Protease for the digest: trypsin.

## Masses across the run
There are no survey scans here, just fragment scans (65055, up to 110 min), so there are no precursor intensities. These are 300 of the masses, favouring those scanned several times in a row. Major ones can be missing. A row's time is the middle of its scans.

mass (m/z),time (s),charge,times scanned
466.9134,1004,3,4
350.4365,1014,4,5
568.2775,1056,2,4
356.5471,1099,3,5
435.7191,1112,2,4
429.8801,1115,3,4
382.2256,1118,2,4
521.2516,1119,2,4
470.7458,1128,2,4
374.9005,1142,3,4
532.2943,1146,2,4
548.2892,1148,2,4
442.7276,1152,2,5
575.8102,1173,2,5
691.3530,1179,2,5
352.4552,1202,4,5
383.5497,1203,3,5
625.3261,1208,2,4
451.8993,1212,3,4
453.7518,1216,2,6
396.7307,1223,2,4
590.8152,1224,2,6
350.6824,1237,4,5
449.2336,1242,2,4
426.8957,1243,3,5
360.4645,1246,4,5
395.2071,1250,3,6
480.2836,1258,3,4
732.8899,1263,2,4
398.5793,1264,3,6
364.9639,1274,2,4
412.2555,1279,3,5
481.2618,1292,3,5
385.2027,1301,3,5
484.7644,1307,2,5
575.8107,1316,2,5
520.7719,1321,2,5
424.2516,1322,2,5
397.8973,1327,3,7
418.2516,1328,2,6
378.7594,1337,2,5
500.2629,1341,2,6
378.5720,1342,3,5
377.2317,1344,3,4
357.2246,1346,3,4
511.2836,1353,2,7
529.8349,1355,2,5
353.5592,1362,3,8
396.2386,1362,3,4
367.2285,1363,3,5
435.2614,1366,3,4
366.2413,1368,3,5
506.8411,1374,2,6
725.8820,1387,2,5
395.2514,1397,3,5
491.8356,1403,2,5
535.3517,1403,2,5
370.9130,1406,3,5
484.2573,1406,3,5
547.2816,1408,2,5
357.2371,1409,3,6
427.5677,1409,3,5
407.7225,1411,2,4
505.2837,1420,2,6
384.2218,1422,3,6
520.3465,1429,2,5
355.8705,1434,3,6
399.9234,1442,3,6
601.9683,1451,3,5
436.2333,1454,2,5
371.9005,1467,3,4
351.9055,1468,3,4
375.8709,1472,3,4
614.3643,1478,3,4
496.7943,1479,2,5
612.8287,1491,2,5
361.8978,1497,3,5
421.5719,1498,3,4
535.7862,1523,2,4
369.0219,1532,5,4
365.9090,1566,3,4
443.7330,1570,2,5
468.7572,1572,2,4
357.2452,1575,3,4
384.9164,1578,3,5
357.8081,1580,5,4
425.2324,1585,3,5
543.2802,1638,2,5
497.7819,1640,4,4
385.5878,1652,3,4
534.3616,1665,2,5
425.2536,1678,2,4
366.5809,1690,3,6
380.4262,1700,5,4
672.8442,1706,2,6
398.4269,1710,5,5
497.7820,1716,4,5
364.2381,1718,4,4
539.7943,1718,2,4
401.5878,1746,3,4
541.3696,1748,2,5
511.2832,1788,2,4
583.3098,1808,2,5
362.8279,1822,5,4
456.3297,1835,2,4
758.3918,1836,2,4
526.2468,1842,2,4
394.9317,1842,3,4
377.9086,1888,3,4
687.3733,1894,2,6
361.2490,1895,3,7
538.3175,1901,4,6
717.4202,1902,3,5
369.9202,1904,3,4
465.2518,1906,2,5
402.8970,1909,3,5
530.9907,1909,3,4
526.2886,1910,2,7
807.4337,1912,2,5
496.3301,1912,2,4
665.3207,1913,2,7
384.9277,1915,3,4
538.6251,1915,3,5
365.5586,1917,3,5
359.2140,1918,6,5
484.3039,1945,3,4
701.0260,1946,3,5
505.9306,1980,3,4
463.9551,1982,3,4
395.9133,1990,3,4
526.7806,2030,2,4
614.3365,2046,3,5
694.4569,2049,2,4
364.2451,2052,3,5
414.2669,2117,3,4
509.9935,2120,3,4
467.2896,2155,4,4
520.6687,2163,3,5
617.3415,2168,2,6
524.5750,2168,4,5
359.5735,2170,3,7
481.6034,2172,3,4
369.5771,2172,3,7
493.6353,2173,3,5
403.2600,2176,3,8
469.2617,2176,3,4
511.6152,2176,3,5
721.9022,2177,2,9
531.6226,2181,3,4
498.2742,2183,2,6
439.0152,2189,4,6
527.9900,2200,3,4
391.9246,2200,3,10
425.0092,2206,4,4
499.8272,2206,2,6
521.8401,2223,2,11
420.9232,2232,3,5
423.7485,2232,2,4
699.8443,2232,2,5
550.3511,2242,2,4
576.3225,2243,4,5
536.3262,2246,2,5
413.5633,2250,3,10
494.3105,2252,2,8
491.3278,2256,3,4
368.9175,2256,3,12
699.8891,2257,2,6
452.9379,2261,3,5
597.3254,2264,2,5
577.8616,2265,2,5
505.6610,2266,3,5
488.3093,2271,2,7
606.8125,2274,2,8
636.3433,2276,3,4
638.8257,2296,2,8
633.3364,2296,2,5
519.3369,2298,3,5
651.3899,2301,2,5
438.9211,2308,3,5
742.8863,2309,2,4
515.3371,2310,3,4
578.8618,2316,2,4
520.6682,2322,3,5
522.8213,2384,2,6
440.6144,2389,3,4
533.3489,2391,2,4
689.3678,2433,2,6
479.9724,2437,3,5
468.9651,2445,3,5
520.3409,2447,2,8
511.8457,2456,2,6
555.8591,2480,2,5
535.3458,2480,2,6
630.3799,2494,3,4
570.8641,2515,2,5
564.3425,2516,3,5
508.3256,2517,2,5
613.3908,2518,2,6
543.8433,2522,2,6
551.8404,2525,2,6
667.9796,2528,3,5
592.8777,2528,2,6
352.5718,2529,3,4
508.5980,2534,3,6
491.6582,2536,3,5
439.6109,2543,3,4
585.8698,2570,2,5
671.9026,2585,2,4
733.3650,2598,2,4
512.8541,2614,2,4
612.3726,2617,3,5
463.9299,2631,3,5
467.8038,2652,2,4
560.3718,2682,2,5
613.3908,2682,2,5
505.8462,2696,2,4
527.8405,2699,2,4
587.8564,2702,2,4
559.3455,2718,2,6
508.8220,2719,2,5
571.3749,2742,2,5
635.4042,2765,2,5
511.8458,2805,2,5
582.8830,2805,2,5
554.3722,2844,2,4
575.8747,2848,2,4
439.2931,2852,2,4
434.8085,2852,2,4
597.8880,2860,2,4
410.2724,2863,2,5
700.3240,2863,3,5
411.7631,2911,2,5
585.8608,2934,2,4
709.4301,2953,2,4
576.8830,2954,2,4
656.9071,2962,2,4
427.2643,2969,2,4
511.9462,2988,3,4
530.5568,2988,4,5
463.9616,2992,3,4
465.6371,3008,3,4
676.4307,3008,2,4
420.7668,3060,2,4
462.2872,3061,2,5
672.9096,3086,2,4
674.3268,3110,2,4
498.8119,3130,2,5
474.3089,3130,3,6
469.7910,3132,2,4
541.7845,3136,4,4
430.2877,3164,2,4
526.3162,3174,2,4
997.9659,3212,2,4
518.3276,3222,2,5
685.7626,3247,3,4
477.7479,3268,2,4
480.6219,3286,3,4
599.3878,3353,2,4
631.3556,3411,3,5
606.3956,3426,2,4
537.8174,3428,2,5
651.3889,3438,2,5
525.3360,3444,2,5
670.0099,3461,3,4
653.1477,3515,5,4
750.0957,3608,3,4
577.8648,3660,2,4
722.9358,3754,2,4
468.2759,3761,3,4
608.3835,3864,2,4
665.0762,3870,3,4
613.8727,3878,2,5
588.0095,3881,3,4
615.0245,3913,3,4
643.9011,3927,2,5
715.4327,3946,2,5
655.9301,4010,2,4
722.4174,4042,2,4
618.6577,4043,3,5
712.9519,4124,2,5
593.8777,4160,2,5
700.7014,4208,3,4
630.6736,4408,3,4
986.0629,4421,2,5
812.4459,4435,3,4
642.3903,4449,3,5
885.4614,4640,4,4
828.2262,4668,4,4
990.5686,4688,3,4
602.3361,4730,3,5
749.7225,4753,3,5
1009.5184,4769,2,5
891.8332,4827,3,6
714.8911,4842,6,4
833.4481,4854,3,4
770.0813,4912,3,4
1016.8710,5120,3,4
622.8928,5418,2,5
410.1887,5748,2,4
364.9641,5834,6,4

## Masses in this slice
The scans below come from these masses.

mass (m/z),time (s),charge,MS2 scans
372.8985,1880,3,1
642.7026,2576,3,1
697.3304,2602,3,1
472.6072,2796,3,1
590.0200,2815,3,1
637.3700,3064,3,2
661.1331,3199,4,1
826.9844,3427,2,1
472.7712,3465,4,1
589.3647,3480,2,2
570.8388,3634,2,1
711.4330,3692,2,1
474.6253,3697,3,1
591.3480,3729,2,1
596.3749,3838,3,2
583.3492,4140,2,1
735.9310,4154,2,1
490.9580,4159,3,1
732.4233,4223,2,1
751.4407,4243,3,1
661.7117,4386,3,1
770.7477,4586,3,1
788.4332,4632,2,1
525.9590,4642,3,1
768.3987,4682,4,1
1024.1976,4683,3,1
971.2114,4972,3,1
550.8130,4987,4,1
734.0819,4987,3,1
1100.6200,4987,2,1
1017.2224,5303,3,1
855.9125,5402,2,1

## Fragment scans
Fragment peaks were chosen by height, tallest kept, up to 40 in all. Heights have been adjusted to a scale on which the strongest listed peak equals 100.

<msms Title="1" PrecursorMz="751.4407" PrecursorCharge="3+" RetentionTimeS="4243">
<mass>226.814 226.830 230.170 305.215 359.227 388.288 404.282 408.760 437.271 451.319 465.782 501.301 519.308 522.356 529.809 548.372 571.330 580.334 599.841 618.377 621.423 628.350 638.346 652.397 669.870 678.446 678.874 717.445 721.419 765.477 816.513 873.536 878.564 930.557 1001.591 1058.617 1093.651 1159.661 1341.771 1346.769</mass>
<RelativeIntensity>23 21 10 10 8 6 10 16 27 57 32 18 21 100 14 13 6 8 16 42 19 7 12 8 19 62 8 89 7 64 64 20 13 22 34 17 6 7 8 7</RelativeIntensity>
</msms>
Peaks accounted for: 305.215 intact tag | 404.282 b1 | 451.319 y1 | 501.301 b2-18 | 519.308 b2 | 522.356 y2 | 618.377 b3 | 621.423 y3 | 678.446 y4 | 717.445 b4 | 765.477 y5 | 816.513 b5 | 873.536 b6 | 878.564 y6 | 930.557 b7 | 1001.591 b8 | 1058.617 b9 | 1093.651 y9 | 1159.661 b10
Candidate peptides:
- [TMTpro]-VDVVVGGAGTGGTLSGVAK[TMTpro] (secure, 99%)

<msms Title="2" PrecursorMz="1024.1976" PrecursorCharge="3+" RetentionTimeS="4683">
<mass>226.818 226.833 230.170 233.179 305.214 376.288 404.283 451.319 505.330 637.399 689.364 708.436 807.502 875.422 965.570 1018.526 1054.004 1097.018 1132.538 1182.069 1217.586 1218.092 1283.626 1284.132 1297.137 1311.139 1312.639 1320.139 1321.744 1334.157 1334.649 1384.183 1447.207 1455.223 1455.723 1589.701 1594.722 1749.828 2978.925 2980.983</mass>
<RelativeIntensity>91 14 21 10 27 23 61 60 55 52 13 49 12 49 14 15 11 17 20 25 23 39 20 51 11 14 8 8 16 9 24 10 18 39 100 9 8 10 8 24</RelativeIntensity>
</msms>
Peaks accounted for: 305.214 intact tag | 376.288 a1 | 404.283 b1 | 451.319 y1 | 505.330 b2 | 637.399 y2 | 689.364 b9(2+) | 708.436 y3 | 807.502 y4 | 875.422 b12(2+) | 965.570 y6 | 1018.526 y14(2+) | 1097.018 b16(2+) | 1132.538 b17(2+) | 1182.069 b18(2+) | 1217.586 b19(2+) | 1218.092 b19(2+) iso1 | 1283.626 y19(2+) | 1284.132 y19(2+) iso1 | 1321.744 y9 | 1334.157 y20(2+) | 1334.649 y20(2+) iso1 | 1749.828 b12
Candidate peptides:
- [TMTpro]-VTPNMSTWRPC[Carbamidomethyl]DQVESAVAWK[TMTpro] (secure, 99%)

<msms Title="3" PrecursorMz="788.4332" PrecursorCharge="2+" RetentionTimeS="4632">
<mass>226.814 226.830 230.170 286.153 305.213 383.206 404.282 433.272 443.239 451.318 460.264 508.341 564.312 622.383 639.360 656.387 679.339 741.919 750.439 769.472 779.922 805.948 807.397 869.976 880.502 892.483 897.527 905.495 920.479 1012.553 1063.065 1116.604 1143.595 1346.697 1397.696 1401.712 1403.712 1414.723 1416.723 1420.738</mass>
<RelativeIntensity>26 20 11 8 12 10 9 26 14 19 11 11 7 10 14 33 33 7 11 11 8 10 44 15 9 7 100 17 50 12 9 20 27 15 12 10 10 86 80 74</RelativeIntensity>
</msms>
Peaks accounted for: 286.153 internal VW | 305.213 intact tag | 383.206 internal PVW | 433.272 b1 | 443.239 y3-17 | 460.264 y3 | 564.312 b2 | 639.360 y5-17 | 656.387 y5 | 679.339 b3 | 769.472 y6 | 779.922 p-17(2+) | 807.397 b4 | 880.502 y7-17 | 892.483 a5 | 897.527 y7 | 920.479 b5 | 1012.553 y8 | 1116.604 b7 | 1143.595 y9
Candidate peptides:
- [TMTpro]-QMDQLPVWVR (secure, 99%)

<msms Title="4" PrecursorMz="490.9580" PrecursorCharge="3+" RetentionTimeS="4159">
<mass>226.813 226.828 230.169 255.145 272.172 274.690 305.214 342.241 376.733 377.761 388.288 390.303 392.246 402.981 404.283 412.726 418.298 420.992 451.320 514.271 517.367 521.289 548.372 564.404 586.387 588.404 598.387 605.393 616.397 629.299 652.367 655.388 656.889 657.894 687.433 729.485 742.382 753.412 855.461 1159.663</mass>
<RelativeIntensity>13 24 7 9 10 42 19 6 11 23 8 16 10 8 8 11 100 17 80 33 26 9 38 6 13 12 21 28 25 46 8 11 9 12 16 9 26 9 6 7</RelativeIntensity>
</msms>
Peaks accounted for: 255.145 y2-17 | 272.172 y2 | 305.214 intact tag | 390.303 a1 | 418.298 b1 | 514.271 y4 | 588.404 a3 | 598.387 b3-18 | 616.397 b3 | 629.299 y5 | 729.485 b4 | 742.382 y6 | 855.461 y7
Candidate peptides:
- [TMTpro]-LPTLIDNQPR (secure, 99%)

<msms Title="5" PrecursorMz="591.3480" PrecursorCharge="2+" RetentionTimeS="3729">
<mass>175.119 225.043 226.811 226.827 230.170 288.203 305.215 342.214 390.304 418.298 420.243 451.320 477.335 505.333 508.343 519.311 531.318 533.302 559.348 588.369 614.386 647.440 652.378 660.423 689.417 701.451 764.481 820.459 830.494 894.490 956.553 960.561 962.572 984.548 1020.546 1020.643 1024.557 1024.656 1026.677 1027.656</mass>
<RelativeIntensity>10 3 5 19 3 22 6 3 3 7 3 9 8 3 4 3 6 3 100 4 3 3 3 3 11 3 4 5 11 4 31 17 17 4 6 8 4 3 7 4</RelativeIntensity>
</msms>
Peaks accounted for: 175.119 y1 | 288.203 y2 | 305.215 intact tag | 477.335 a2 | 505.333 b2 | 559.348 p-64(2+) | 588.369 b3-64 | 701.451 b4-64 | 830.494 b5-64 | 894.490 b5
Candidate peptides:
- [TMTpro]-SIM[Oxidation]IEIR (probable, 90%)

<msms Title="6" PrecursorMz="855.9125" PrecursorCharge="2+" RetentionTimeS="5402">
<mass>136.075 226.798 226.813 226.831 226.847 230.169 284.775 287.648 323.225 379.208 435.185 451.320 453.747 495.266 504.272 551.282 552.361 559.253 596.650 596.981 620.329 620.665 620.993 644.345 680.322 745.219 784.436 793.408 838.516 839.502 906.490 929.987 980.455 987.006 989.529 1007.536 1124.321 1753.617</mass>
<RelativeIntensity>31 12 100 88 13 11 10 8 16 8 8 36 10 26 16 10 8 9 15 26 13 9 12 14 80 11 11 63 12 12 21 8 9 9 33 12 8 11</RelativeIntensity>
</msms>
Peaks accounted for: none
Candidate peptides: unassigned

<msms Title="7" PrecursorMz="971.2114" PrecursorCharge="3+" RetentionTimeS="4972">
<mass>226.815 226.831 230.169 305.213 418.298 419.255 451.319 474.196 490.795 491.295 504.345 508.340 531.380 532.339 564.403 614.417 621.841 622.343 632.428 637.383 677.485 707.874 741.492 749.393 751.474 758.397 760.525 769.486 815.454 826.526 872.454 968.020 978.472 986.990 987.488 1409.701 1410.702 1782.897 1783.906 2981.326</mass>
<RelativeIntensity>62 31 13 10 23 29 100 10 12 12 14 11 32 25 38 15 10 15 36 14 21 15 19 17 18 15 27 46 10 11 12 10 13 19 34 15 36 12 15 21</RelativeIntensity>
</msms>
Peaks accounted for: none
Candidate peptides: not identified

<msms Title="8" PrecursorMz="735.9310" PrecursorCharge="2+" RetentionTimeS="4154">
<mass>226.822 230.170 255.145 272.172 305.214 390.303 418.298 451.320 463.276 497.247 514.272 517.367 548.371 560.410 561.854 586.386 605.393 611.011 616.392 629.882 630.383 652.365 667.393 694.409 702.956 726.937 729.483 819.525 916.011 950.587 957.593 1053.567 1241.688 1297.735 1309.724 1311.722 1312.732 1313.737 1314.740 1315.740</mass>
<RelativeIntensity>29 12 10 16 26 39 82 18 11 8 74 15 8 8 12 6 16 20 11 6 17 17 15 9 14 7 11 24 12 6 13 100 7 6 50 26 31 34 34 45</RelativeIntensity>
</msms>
The same neutral mass as scan 4, at another charge and at about the same time. The peaks in common include that scan's b1, b3, b4, y2 and y4.
Peaks accounted for: 255.145 y2-17 | 272.172 y2 | 305.214 intact tag | 390.303 a1 | 418.298 b1 | 497.247 y4-17 | 514.272 y4 | 616.392 b3 | 729.483 b4 | 957.593 b6 | 1053.567 y9
Candidate peptides:
- [TMTpro]-LPTLIDNQPR (secure, 99%)

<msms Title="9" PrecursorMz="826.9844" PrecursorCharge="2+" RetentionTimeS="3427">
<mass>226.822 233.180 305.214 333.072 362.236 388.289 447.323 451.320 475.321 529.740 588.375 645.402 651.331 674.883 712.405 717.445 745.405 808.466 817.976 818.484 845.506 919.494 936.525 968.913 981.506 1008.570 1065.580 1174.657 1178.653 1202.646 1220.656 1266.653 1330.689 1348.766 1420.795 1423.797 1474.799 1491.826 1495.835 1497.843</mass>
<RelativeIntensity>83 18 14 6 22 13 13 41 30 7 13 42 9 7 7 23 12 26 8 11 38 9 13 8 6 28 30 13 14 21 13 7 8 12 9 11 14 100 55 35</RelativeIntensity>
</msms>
Peaks accounted for: 305.214 intact tag | 362.236 b1 | 447.323 a2 | 451.320 y1 | 475.321 b2 | 588.375 y2 | 645.402 y3 | 717.445 b4 | 808.466 y4 | 817.976 p-18(2+) | 818.484 p-18(2+) iso1 | 845.506 b5 | 919.494 y5-17 | 936.525 y5 | 1008.570 b6 | 1174.657 a8 | 1178.653 y7 | 1202.646 b8
Candidate peptides:
- [TMTpro]-GILEQYGHK[TMTpro] (secure, 99%)

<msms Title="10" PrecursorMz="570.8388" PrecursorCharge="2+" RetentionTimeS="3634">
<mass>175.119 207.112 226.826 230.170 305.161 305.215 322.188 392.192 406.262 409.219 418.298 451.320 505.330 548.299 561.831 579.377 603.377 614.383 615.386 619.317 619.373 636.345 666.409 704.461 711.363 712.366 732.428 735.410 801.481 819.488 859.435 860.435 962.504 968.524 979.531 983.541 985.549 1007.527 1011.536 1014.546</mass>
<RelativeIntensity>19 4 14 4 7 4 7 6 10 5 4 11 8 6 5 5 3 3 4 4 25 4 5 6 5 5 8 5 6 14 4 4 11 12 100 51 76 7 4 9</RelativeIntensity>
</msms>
Peaks accounted for: 175.119 y1 | 305.161 y2-17 | 305.215 intact tag | 322.188 y2 | 392.192 y3-17 | 406.262 b1 | 409.219 y3 | 505.330 b2 | 561.831 p-18(2+) | 619.317 y5-17 | 619.373 b3 | 636.345 y5 | 735.410 y6 | 801.481 b5-18 | 819.488 b5
Candidate peptides:
- [TMTpro]-TVNLSFR (secure, 99%)

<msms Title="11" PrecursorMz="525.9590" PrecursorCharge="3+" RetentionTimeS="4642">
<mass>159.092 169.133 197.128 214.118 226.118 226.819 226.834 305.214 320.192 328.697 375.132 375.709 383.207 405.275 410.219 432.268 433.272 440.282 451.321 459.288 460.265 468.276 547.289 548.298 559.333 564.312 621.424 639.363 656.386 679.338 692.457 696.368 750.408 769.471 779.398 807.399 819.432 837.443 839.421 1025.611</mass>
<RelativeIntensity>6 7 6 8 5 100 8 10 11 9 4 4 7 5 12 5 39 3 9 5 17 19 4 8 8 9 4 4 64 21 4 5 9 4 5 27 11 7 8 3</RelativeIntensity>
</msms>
The same neutral mass as scan 3, in a different charge state and at about the same time. The peaks in common include that scan's b1, b2, b3, b4, y3, y5 and y6.
Peaks accounted for: 159.092 Imm-W | 169.133 internal PV-28 | 197.128 internal PV | 305.214 intact tag | 328.697 y5(2+) | 375.132 internal MDQ | 383.207 internal PVW | 405.275 a1 | 433.272 b1 | 460.265 y3 | 547.289 b2-17 | 559.333 y4 | 564.312 b2 | 639.363 y5-17 | 656.386 y5 | 679.338 b3 | 769.471 y6 | 779.398 a4 | 807.399 b4
Candidate peptides:
- [TMTpro]-QMDQLPVWVR (secure, 99%)

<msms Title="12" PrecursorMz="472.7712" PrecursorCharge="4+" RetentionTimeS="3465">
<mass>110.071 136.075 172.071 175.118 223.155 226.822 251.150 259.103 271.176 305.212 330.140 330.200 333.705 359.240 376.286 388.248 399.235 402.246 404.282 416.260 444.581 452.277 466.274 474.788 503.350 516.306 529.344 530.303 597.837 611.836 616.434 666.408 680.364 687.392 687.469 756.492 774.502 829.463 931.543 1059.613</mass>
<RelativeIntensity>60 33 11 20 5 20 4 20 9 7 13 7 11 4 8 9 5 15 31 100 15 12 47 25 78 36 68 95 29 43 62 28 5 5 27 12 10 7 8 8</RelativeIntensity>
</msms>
Peaks accounted for: 110.071 Imm-H | 136.075 Imm-Y | 175.118 y1 | 223.155 internal HI-28 | 251.150 internal HI | 271.176 y2-17 | 305.212 intact tag | 333.705 y6(2+) | 359.240 y3 | 399.235 y4-17 | 402.246 b4(2+) | 416.260 y4 | 466.274 b5(2+) | 529.344 y5 | 530.303 b6(2+) | 611.836 b7(2+) | 666.408 y6 | 680.364 b8(2+) | 687.392 b3-17 | 829.463 y7 | 931.543 b5
Candidate peptides:
- [TMTpro]-RGWVQQYHIGALR (secure, 99%)

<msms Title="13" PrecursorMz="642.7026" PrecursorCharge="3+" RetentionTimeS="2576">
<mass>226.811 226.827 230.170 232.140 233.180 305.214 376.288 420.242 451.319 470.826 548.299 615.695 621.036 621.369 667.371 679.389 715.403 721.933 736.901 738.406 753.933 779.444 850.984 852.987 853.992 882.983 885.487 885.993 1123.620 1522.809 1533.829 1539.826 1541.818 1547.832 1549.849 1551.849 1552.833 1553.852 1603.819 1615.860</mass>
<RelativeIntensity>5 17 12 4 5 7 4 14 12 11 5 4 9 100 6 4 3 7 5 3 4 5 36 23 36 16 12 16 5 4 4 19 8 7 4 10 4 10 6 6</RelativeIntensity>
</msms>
Peaks accounted for: 305.214 intact tag | 420.242 b1 | 451.319 y1 | 548.299 b2 | 621.369 p-64(3+) | 667.371 a3 | 721.933 y7-64(2+) | 753.933 y7(2+)
Candidate peptides:
- [TMTpro]-DQFNSM[Oxidation]K[TMTpro]K[TMTpro] (probable, 90%)

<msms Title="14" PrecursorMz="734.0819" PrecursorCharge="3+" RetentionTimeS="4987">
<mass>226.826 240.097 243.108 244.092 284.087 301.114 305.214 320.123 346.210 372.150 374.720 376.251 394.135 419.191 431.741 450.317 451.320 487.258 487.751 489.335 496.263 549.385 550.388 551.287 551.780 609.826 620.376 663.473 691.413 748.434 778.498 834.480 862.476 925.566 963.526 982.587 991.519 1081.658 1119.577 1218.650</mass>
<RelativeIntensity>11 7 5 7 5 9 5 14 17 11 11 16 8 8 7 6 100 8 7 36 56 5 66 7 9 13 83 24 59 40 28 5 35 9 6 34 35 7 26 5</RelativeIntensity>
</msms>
Peaks accounted for: 243.108 internal AGN | 244.092 internal NE | 301.114 internal GNE | 305.214 intact tag | 320.123 internal GFD | 372.150 internal NEQ | 376.251 b1 | 419.191 internal VGFD | 451.320 y1 | 489.335 b2 | 550.388 y2 | 620.376 b3 | 663.473 y3 | 691.413 b4 | 748.434 b5 | 778.498 y4 | 834.480 a6 | 862.476 b6 | 925.566 y5 | 963.526 a7 | 982.587 y6 | 991.519 b7 | 1081.658 y7 | 1119.577 b8 | 1218.650 b9
Candidate peptides:
- [TMTpro]-ALMAGNEQVGFDLVK[TMTpro] (secure, 99%)

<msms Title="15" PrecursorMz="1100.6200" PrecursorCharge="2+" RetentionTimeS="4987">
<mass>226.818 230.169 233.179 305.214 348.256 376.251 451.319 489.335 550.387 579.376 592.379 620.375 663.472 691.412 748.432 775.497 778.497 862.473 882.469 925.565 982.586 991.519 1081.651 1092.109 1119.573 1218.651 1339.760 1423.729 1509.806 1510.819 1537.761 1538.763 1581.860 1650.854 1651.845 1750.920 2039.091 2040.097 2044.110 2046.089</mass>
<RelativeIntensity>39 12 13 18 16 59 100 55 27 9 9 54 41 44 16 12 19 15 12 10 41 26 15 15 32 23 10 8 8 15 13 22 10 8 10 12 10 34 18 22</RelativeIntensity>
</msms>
Same neutral mass as scan 14, at another charge and at about the same time. The peaks in common include scan 14's b9, y1, y2, y3, y4, y5, y6 and y7.
Peaks accounted for: 305.214 intact tag | 348.256 a1 | 376.251 b1 | 451.319 y1 | 489.335 b2 | 550.387 y2 | 592.379 a3 | 620.375 b3 | 663.472 y3 | 691.412 b4 | 748.432 b5 | 778.497 y4 | 862.473 b6 | 925.565 y5 | 982.586 y6 | 991.519 b7 | 1081.651 y7 | 1092.109 p-17(2+) | 1119.573 b8 | 1218.651 b9 | 1537.761 b12 | 1538.763 b12 iso1 | 1650.854 b13 | 1651.845 b13 iso1
Candidate peptides:
- [TMTpro]-ALMAGNEQVGFDLVK[TMTpro] (secure, 99%)

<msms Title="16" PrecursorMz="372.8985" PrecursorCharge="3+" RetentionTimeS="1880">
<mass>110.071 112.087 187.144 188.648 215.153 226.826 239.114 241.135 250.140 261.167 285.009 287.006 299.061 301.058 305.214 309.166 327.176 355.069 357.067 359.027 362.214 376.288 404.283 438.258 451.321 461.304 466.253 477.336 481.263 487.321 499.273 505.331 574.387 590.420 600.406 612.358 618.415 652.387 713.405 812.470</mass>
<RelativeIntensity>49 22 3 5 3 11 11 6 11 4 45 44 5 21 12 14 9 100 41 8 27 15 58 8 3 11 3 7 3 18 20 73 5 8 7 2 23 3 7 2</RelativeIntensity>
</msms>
Peaks accounted for: 112.087 Imm-R-17 | 241.135 y4-18(2+) | 250.140 y4(2+) | 305.214 intact tag | 376.288 a1 | 404.283 b1 | 477.336 a2 | 481.263 y4-18 | 487.321 b2-18 | 499.273 y4 | 505.331 b2 | 590.420 a3 | 600.406 b3-18 | 612.358 y5 | 618.415 b3 | 713.405 y6
Candidate peptides:
- [TMTpro]-VTLRGE[Dehydrated]R (favoured, 80%)
- another sequence or form (outside chance, 20%)

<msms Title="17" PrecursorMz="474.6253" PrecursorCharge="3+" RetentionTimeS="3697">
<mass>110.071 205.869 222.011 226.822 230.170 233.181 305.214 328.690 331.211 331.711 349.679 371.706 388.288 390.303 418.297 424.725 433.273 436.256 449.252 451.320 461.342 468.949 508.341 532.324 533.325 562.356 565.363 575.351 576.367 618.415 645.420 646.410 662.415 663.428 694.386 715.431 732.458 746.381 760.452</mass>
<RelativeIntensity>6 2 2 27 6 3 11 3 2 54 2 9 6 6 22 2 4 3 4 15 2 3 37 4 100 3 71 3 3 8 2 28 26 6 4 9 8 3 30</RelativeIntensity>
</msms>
Peaks accounted for: 305.214 intact tag | 331.711 y4(2+) | 390.303 a1 | 418.297 b1 | 451.320 y1 | 468.949 p-17(3+) | 508.341 y2 | 533.325 b2 | 565.363 y3 | 618.415 a3 | 646.410 b3 | 662.415 y4 | 732.458 a4 | 760.452 b4
Candidate peptides:
- [TMTpro]-LDLNPGGK[TMTpro] (secure, 99%)

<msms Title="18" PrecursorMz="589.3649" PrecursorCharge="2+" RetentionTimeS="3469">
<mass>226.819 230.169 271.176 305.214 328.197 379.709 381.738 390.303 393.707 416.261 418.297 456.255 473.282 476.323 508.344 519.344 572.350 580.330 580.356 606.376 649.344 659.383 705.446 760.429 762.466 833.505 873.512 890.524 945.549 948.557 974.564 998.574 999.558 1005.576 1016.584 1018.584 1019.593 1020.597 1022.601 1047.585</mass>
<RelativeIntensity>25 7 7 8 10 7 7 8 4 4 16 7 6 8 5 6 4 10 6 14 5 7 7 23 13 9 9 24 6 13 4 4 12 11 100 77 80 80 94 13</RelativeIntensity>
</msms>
Peaks accounted for: 271.176 y2-17 | 305.214 intact tag | 328.197 y3-17 | 390.303 a1 | 416.261 y4 | 418.297 b1 | 456.255 y5-17 | 473.282 y5 | 519.344 b2 | 572.350 y6 | 580.356 p-18(2+) | 606.376 b3 | 659.383 y7 | 705.446 b4 | 760.429 y8 | 762.466 b5 | 833.505 b6 | 890.524 b7
Candidate peptides:
- [TMTpro]-LTSVGAGLR (secure, 99%)

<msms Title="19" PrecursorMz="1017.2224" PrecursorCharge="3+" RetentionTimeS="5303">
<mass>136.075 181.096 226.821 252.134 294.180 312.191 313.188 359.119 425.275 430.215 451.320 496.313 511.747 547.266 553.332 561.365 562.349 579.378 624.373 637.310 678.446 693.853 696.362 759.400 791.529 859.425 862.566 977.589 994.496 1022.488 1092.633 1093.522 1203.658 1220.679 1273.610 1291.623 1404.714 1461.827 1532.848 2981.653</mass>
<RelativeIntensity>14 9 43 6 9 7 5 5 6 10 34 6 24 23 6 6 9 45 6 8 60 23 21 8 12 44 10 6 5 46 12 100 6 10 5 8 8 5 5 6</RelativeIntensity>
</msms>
Peaks accounted for: 136.075 Imm-Y | 294.180 internal PTL-18 | 312.191 internal PTL | 313.188 internal ALQ | 359.119 internal QDD | 425.275 internal PTLL | 451.320 y1 | 496.313 internal PTLLA | 553.332 internal PTLLAG | 561.365 y2-18 | 562.349 y2-17 | 579.378 y2 | 678.446 y3 | 696.362 b4 | 791.529 y4 | 859.425 b5 | 862.566 y5 | 977.589 y6 | 994.496 a6 | 1022.488 b6 | 1093.522 b7 | 1203.658 y8-17 | 1220.679 y8 | 1273.610 b9-18 | 1291.623 b9 | 1404.714 b10 | 1461.827 y11 | 1532.848 y12
Candidate peptides:
- [TMTpro]-GNGYYYAPTLLAGALQDDAIVQK[TMTpro] (secure, 99%)

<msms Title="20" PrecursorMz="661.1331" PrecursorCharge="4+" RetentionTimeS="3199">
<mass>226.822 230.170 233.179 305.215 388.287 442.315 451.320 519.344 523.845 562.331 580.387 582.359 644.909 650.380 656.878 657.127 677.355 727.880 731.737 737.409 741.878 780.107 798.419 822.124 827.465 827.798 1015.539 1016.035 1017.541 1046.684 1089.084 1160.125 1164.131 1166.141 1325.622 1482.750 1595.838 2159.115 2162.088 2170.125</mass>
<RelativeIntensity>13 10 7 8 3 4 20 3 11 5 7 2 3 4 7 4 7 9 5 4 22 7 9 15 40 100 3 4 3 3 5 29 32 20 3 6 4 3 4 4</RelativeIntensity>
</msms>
Peaks accounted for: 305.215 intact tag | 442.315 y2(2+) | 451.320 y1 | 519.344 b2 | 523.845 y3(2+) | 580.387 y4(2+) | 644.909 y5(2+) | 656.878 p-17(4+) | 657.127 p-17(4+) iso1 | 677.355 b9(2+) | 741.878 b10(2+) | 798.419 b11(2+) | 1046.684 y3 | 1482.750 b10 | 1595.838 b11
Candidate peptides:
- [TMTpro]-TLRENGTYNEIYK[TMTpro]K[TMTpro] (probable, 90%)

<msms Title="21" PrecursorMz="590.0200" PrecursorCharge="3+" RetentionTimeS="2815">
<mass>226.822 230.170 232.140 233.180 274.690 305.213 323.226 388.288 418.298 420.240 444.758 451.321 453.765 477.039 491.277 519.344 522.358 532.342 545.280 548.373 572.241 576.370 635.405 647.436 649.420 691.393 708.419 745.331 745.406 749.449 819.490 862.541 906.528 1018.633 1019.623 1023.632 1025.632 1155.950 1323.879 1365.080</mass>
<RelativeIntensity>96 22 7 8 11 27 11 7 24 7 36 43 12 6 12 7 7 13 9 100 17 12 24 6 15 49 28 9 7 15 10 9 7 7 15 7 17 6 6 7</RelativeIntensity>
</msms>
Peaks accounted for: 274.690 y2(2+) | 305.213 intact tag | 444.758 b6-18(2+) | 451.321 y1 | 453.765 b6(2+) | 548.373 y2 | 635.405 y3 | 749.449 y4 | 819.490 b5 | 862.541 y5 | 906.528 b6
Candidate peptides:
- LTGDK[TMTpro]SLNSPK[TMTpro] (secure, 99%)

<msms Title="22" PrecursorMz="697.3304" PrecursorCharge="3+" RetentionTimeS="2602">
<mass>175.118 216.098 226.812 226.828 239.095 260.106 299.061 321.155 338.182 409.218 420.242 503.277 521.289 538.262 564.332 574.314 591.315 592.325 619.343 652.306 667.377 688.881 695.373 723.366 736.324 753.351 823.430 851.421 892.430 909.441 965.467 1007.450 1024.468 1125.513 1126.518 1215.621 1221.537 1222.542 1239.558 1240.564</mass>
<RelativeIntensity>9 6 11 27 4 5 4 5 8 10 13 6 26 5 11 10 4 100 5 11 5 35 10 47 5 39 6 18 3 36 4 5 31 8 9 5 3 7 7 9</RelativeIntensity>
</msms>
Peaks accounted for: 175.118 y1 | 216.098 internal NT | 260.106 internal MQ | 321.155 y2-17 | 338.182 y2 | 409.218 y3 | 420.242 b1 | 503.277 b2-18 | 521.289 b2 | 538.262 y4 | 564.332 a3 | 574.314 b3-18 | 592.325 b3 | 652.306 y5 | 695.373 a4 | 723.366 b4 | 736.324 y6-17 | 753.351 y6 | 823.430 a5 | 851.421 b5 | 909.441 y8 | 965.467 b6 | 1007.450 y9-17 | 1024.468 y9 | 1125.513 y10 | 1126.518 y10 iso1 | 1221.537 b9-17 | 1222.542 y11-17 | 1239.558 y11 | 1240.564 y11 iso1
Candidate peptides:
- [TMTpro]-DTAMQNTDGVTNEAYR (secure, 99%)

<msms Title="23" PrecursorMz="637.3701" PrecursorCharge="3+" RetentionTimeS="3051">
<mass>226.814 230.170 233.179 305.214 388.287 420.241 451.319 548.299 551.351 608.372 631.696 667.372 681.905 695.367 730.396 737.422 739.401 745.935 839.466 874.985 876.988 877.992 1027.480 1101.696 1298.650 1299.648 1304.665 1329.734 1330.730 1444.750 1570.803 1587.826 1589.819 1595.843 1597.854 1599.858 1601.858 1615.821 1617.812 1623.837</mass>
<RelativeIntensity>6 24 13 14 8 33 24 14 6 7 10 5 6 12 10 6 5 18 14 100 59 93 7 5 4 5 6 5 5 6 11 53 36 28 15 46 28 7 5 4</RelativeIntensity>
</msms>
Against scan 13, the neutral mass is about 16.00 Da lighter. Shared peaks include that scan's b1, b2 and y1. Moved by the same mass, divided by the ion's charge: that scan's y7(2+) to 745.935.
Peaks accounted for: 305.214 intact tag | 420.241 b1 | 451.319 y1 | 548.299 b2 | 551.351 y4(2+) | 608.372 y5(2+) | 631.696 p-17(3+) | 667.372 a3 | 681.905 y6(2+) | 695.367 b3 | 730.396 b7(2+) | 737.422 y7-17(2+) | 745.935 y7(2+) | 1027.480 b6 | 1101.696 y4
Candidate peptides:
- [TMTpro]-DQFNSMK[TMTpro]K[TMTpro] (secure, 99%)

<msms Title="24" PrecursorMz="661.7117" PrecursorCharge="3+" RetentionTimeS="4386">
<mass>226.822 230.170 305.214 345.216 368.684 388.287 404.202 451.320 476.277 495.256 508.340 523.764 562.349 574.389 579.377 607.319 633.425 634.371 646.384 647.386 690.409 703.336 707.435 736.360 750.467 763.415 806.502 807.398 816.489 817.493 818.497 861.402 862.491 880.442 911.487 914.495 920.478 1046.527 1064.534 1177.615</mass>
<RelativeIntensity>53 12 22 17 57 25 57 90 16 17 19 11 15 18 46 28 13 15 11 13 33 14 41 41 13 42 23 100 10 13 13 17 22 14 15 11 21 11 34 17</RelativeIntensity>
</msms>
Peaks accounted for: 305.214 intact tag | 451.320 y1 | 476.277 b2 | 562.349 y2-17 | 579.377 y2 | 607.319 b3 | 690.409 y3-17 | 707.435 y3 | 736.360 b4 | 806.502 y4 | 807.398 b5 | 920.478 b6 | 1046.527 b8-18 | 1064.534 b8 | 1177.615 b9
Candidate peptides:
- [TMTpro]-GNMEALSGLVQQK[TMTpro] (secure, 99%)

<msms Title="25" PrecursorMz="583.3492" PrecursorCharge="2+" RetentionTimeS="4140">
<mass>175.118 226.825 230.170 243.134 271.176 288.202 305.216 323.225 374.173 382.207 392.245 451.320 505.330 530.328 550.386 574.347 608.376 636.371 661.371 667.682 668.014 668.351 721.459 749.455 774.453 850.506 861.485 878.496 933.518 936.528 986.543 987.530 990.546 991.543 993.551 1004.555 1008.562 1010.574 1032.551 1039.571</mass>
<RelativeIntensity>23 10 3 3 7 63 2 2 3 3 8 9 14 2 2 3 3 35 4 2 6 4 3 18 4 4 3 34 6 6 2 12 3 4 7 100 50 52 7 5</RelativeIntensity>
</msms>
Relative to scan 5, this peptide measures about 16.00 Da lighter. Shared peaks include that scan's b2, y1 and y2. Shifted by that mass: that scan's b5 to 878.496.
Peaks accounted for: 175.118 y1 | 243.134 internal IE | 271.176 y2-17 | 288.202 y2 | 305.216 intact tag | 374.173 internal MIE | 392.245 b1 | 505.330 b2 | 530.328 y4 | 574.347 p-18(2+) | 608.376 a3 | 636.371 b3 | 661.371 y5 | 721.459 a4 | 749.455 b4 | 774.453 y6 | 850.506 a5 | 878.496 b5
Candidate peptides:
- [TMTpro]-SIMIEIR (secure, 99%)

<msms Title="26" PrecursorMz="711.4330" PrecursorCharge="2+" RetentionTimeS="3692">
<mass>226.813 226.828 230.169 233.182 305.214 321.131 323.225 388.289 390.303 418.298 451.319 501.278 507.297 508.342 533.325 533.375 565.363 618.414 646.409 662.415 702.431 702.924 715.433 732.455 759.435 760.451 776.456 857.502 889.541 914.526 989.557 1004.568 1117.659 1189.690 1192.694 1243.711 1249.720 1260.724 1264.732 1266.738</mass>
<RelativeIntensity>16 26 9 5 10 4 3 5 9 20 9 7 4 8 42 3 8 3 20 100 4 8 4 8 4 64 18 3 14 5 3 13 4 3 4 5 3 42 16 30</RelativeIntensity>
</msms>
Same neutral mass as scan 17, in a different charge state and at about the same time. Shared peaks include that scan's b1, b2, b3, b4, y1, y2, y3 and y4.
Peaks accounted for: 305.214 intact tag | 390.303 a1 | 418.298 b1 | 451.319 y1 | 508.342 y2 | 533.325 b2 | 565.363 y3 | 618.414 a3 | 646.409 b3 | 662.415 y4 | 702.431 p-18(2+) | 702.924 p-17(2+) | 732.455 a4 | 759.435 y5-17 | 760.451 b4 | 776.456 y5 | 857.502 b5 | 889.541 y6 | 914.526 b6 | 1004.568 y7
Candidate peptides:
- [TMTpro]-LDLNPGGK[TMTpro] (secure, 99%)

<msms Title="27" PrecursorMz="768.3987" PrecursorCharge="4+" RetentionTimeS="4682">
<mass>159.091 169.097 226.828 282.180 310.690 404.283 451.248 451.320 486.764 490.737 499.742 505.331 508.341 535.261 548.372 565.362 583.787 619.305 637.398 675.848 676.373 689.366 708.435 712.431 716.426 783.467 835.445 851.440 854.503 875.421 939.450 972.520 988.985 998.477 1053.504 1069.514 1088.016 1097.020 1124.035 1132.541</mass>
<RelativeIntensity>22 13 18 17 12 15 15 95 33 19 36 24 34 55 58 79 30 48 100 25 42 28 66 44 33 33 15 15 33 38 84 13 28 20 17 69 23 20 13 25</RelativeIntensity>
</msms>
The same neutral mass as scan 2, at another charge and at about the same time. Recurring here: that scan's b2, b9(2+), b12(2+), b16(2+), b17(2+), y1, y2 and y3.
Peaks accounted for: 159.091 Imm-W | 310.690 y2-17(2+) | 404.283 b1 | 451.320 y1 | 505.331 b2 | 637.398 y2 | 689.366 b9(2+) | 708.435 y3 | 716.426 b4 | 875.421 b12(2+) | 939.450 b13(2+) | 988.985 b14(2+) | 1053.504 b15(2+) | 1088.016 b16-18(2+) | 1097.020 b16(2+) | 1124.035 b17-17(2+) | 1132.541 b17(2+)
Candidate peptides:
- [TMTpro]-VTPNMSTWRPC[Carbamidomethyl]DQVESAVAWK[TMTpro] (secure, 99%)
Probable second peptide in the scan: [TMTpro]-ATGTSEM[Oxidation]APALVAAFGGK[TMTpro], 3+, precursor 768.42. Ions: 508.341 y2 | 565.362 y3 | 712.431 y4 | 783.467 y5 | 851.440 b6 | 854.503 y6 | 998.477 b7 | 1069.514 b8

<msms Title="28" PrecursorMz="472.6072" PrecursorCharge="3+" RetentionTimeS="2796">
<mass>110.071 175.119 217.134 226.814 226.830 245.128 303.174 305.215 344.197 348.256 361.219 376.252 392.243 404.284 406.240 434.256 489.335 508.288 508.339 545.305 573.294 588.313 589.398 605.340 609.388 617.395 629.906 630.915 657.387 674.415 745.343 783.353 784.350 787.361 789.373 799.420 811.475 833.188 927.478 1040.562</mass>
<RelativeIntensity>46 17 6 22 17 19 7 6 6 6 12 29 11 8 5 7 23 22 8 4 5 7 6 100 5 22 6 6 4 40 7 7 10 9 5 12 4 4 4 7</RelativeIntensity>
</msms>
Peaks accounted for: 110.071 Imm-H | 175.119 y1 | 245.128 y2-17 | 303.174 y5(2+) | 305.215 intact tag | 344.197 y3-17 | 348.256 a1 | 361.219 y3 | 376.252 b1 | 406.240 b5(2+) | 489.335 b2 | 508.288 y4 | 588.313 y5-17 | 589.398 a3 | 605.340 y5 | 617.395 b3 | 657.387 b4-17 | 674.415 b4 | 799.420 y7 | 811.475 b5 | 927.478 y8 | 1040.562 y9
Candidate peptides:
- [TMTpro]-ALQGHPFVSR (secure, 99%)

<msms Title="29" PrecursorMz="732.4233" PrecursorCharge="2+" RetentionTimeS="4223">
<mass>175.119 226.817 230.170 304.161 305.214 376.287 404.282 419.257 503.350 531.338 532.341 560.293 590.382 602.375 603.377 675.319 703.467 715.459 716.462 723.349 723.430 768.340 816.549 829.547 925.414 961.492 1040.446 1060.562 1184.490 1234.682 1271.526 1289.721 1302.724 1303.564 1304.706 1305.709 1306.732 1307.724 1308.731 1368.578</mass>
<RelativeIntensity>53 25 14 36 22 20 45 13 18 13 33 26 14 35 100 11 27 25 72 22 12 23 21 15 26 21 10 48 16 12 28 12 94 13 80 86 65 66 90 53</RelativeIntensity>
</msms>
Peaks accounted for: 175.119 y1 | 304.161 y2 | 305.214 intact tag | 376.287 a1 | 404.282 b1 | 503.350 b2 | 590.382 b3 | 703.467 b4 | 816.549 b5 | 961.492 y8 | 1060.562 y9 | 1289.721 b9
Candidate peptides:
- [TMTpro]-VVSLLSQEER (secure, 99%)
Probable second peptide in the scan: [TMTpro]-NLALLPSGSDSYDTFHR, 3+, precursor 733.04. Ions: 532.341 b2 | 560.293 y4 | 603.377 b3 | 675.319 y5 | 716.462 b4 | 829.547 b5 | 925.414 y7 | 1040.446 y8 | 1184.490 y10 | 1271.526 y11 | 1368.578 y12

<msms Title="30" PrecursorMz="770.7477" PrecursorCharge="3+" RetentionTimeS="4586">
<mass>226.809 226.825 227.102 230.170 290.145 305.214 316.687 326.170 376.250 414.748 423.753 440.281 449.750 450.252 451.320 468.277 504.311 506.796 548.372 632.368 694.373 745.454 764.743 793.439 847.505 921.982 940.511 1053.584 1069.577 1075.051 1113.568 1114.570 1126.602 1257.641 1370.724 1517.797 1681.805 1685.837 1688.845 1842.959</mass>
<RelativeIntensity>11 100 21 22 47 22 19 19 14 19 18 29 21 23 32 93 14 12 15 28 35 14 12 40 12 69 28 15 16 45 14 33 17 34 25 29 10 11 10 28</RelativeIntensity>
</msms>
Peaks accounted for: 227.102 internal PE | 290.145 y2 | 305.214 intact tag | 326.170 internal PEV | 440.281 a1 | 468.277 b1 | 694.373 b3 | 764.743 p-18(3+) | 793.439 b4 | 921.982 y13(2+) | 940.511 b5 | 1053.584 b6 | 1126.602 y7 | 1257.641 y8 | 1370.724 y9 | 1517.797 y10 | 1842.959 y13
Candidate peptides:
- [TMTpro]-YPEVFIMTSTK[TMTpro]DDR (secure, 99%)

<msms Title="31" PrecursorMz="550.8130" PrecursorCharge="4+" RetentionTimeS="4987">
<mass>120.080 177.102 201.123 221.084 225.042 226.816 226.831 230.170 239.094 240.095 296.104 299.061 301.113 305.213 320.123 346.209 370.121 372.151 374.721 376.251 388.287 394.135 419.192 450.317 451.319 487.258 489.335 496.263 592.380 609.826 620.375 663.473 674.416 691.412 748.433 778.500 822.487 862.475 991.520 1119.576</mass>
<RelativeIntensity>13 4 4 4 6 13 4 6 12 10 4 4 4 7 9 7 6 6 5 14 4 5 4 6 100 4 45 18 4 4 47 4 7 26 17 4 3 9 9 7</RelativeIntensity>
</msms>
The same neutral mass as scan 14, at another charge and at about the same time. Shared peaks include that scan's b4, b5, b6, b7, b8, y1, y3 and y4.
Peaks accounted for: 120.080 Imm-F | 301.113 internal GNE | 305.213 intact tag | 320.123 internal GFD | 372.151 internal NEQ | 376.251 b1 | 419.192 internal VGFD | 451.319 y1 | 489.335 b2 | 592.380 a3 | 620.375 b3 | 663.473 y3 | 691.412 b4 | 748.433 b5 | 778.500 y4 | 862.475 b6 | 991.520 b7 | 1119.576 b8
Candidate peptides:
- [TMTpro]-ALMAGNEQVGFDLVK[TMTpro] (secure, 99%)

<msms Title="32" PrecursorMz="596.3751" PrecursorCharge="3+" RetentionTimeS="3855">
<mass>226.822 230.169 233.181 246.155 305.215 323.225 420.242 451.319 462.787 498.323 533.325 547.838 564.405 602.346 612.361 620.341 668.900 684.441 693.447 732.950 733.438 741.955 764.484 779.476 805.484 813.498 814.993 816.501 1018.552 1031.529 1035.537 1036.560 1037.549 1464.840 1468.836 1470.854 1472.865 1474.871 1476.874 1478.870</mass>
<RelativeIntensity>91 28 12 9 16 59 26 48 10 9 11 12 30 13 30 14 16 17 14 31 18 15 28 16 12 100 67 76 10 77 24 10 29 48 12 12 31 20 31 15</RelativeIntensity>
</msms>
Peaks accounted for: 305.215 intact tag | 420.242 b1 | 451.319 y1 | 533.325 b2 | 547.838 b4(2+) | 564.405 y2 | 612.361 b5(2+) | 668.900 b6(2+) | 684.441 y6(2+) | 693.447 y3
Candidate peptides:
- [TMTpro]-N[Deamidated]LK[TMTpro]EEIK[TMTpro] (secure, 99%)

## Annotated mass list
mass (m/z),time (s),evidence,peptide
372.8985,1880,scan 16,[TMTpro]-VTLRGE[Dehydrated]R (uncertain)
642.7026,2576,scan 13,[TMTpro]-DQFNSM[Oxidation]K[TMTpro]K[TMTpro]
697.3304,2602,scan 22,[TMTpro]-DTAMQNTDGVTNEAYR
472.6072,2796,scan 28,[TMTpro]-ALQGHPFVSR
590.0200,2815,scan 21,LTGDK[TMTpro]SLNSPK[TMTpro]
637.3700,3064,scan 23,[TMTpro]-DQFNSMK[TMTpro]K[TMTpro]
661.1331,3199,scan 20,[TMTpro]-TLRENGTYNEIYK[TMTpro]K[TMTpro]
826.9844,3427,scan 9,[TMTpro]-GILEQYGHK[TMTpro]
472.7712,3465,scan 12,[TMTpro]-RGWVQQYHIGALR
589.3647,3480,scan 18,[TMTpro]-LTSVGAGLR
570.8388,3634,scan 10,[TMTpro]-TVNLSFR
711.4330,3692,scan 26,[TMTpro]-LDLNPGGK[TMTpro]
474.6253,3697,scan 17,[TMTpro]-LDLNPGGK[TMTpro]
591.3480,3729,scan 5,[TMTpro]-SIM[Oxidation]IEIR
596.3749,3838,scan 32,[TMTpro]-N[Deamidated]LK[TMTpro]EEIK[TMTpro]
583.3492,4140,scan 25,[TMTpro]-SIMIEIR
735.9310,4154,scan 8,[TMTpro]-LPTLIDNQPR
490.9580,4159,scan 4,[TMTpro]-LPTLIDNQPR
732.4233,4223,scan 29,[TMTpro]-VVSLLSQEER
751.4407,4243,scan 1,[TMTpro]-VDVVVGGAGTGGTLSGVAK[TMTpro]
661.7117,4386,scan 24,[TMTpro]-GNMEALSGLVQQK[TMTpro]
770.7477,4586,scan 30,[TMTpro]-YPEVFIMTSTK[TMTpro]DDR
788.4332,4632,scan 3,[TMTpro]-QMDQLPVWVR
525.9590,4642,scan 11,[TMTpro]-QMDQLPVWVR
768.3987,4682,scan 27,[TMTpro]-VTPNMSTWRPC[Carbamidomethyl]DQVESAVAWK[TMTpro]
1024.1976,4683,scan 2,[TMTpro]-VTPNMSTWRPC[Carbamidomethyl]DQVESAVAWK[TMTpro]
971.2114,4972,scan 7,no label
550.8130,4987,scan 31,[TMTpro]-ALMAGNEQVGFDLVK[TMTpro]
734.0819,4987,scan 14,[TMTpro]-ALMAGNEQVGFDLVK[TMTpro]
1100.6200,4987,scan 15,[TMTpro]-ALMAGNEQVGFDLVK[TMTpro]
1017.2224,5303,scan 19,[TMTpro]-GNGYYYAPTLLAGALQDDAIVQK[TMTpro]
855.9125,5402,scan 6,no label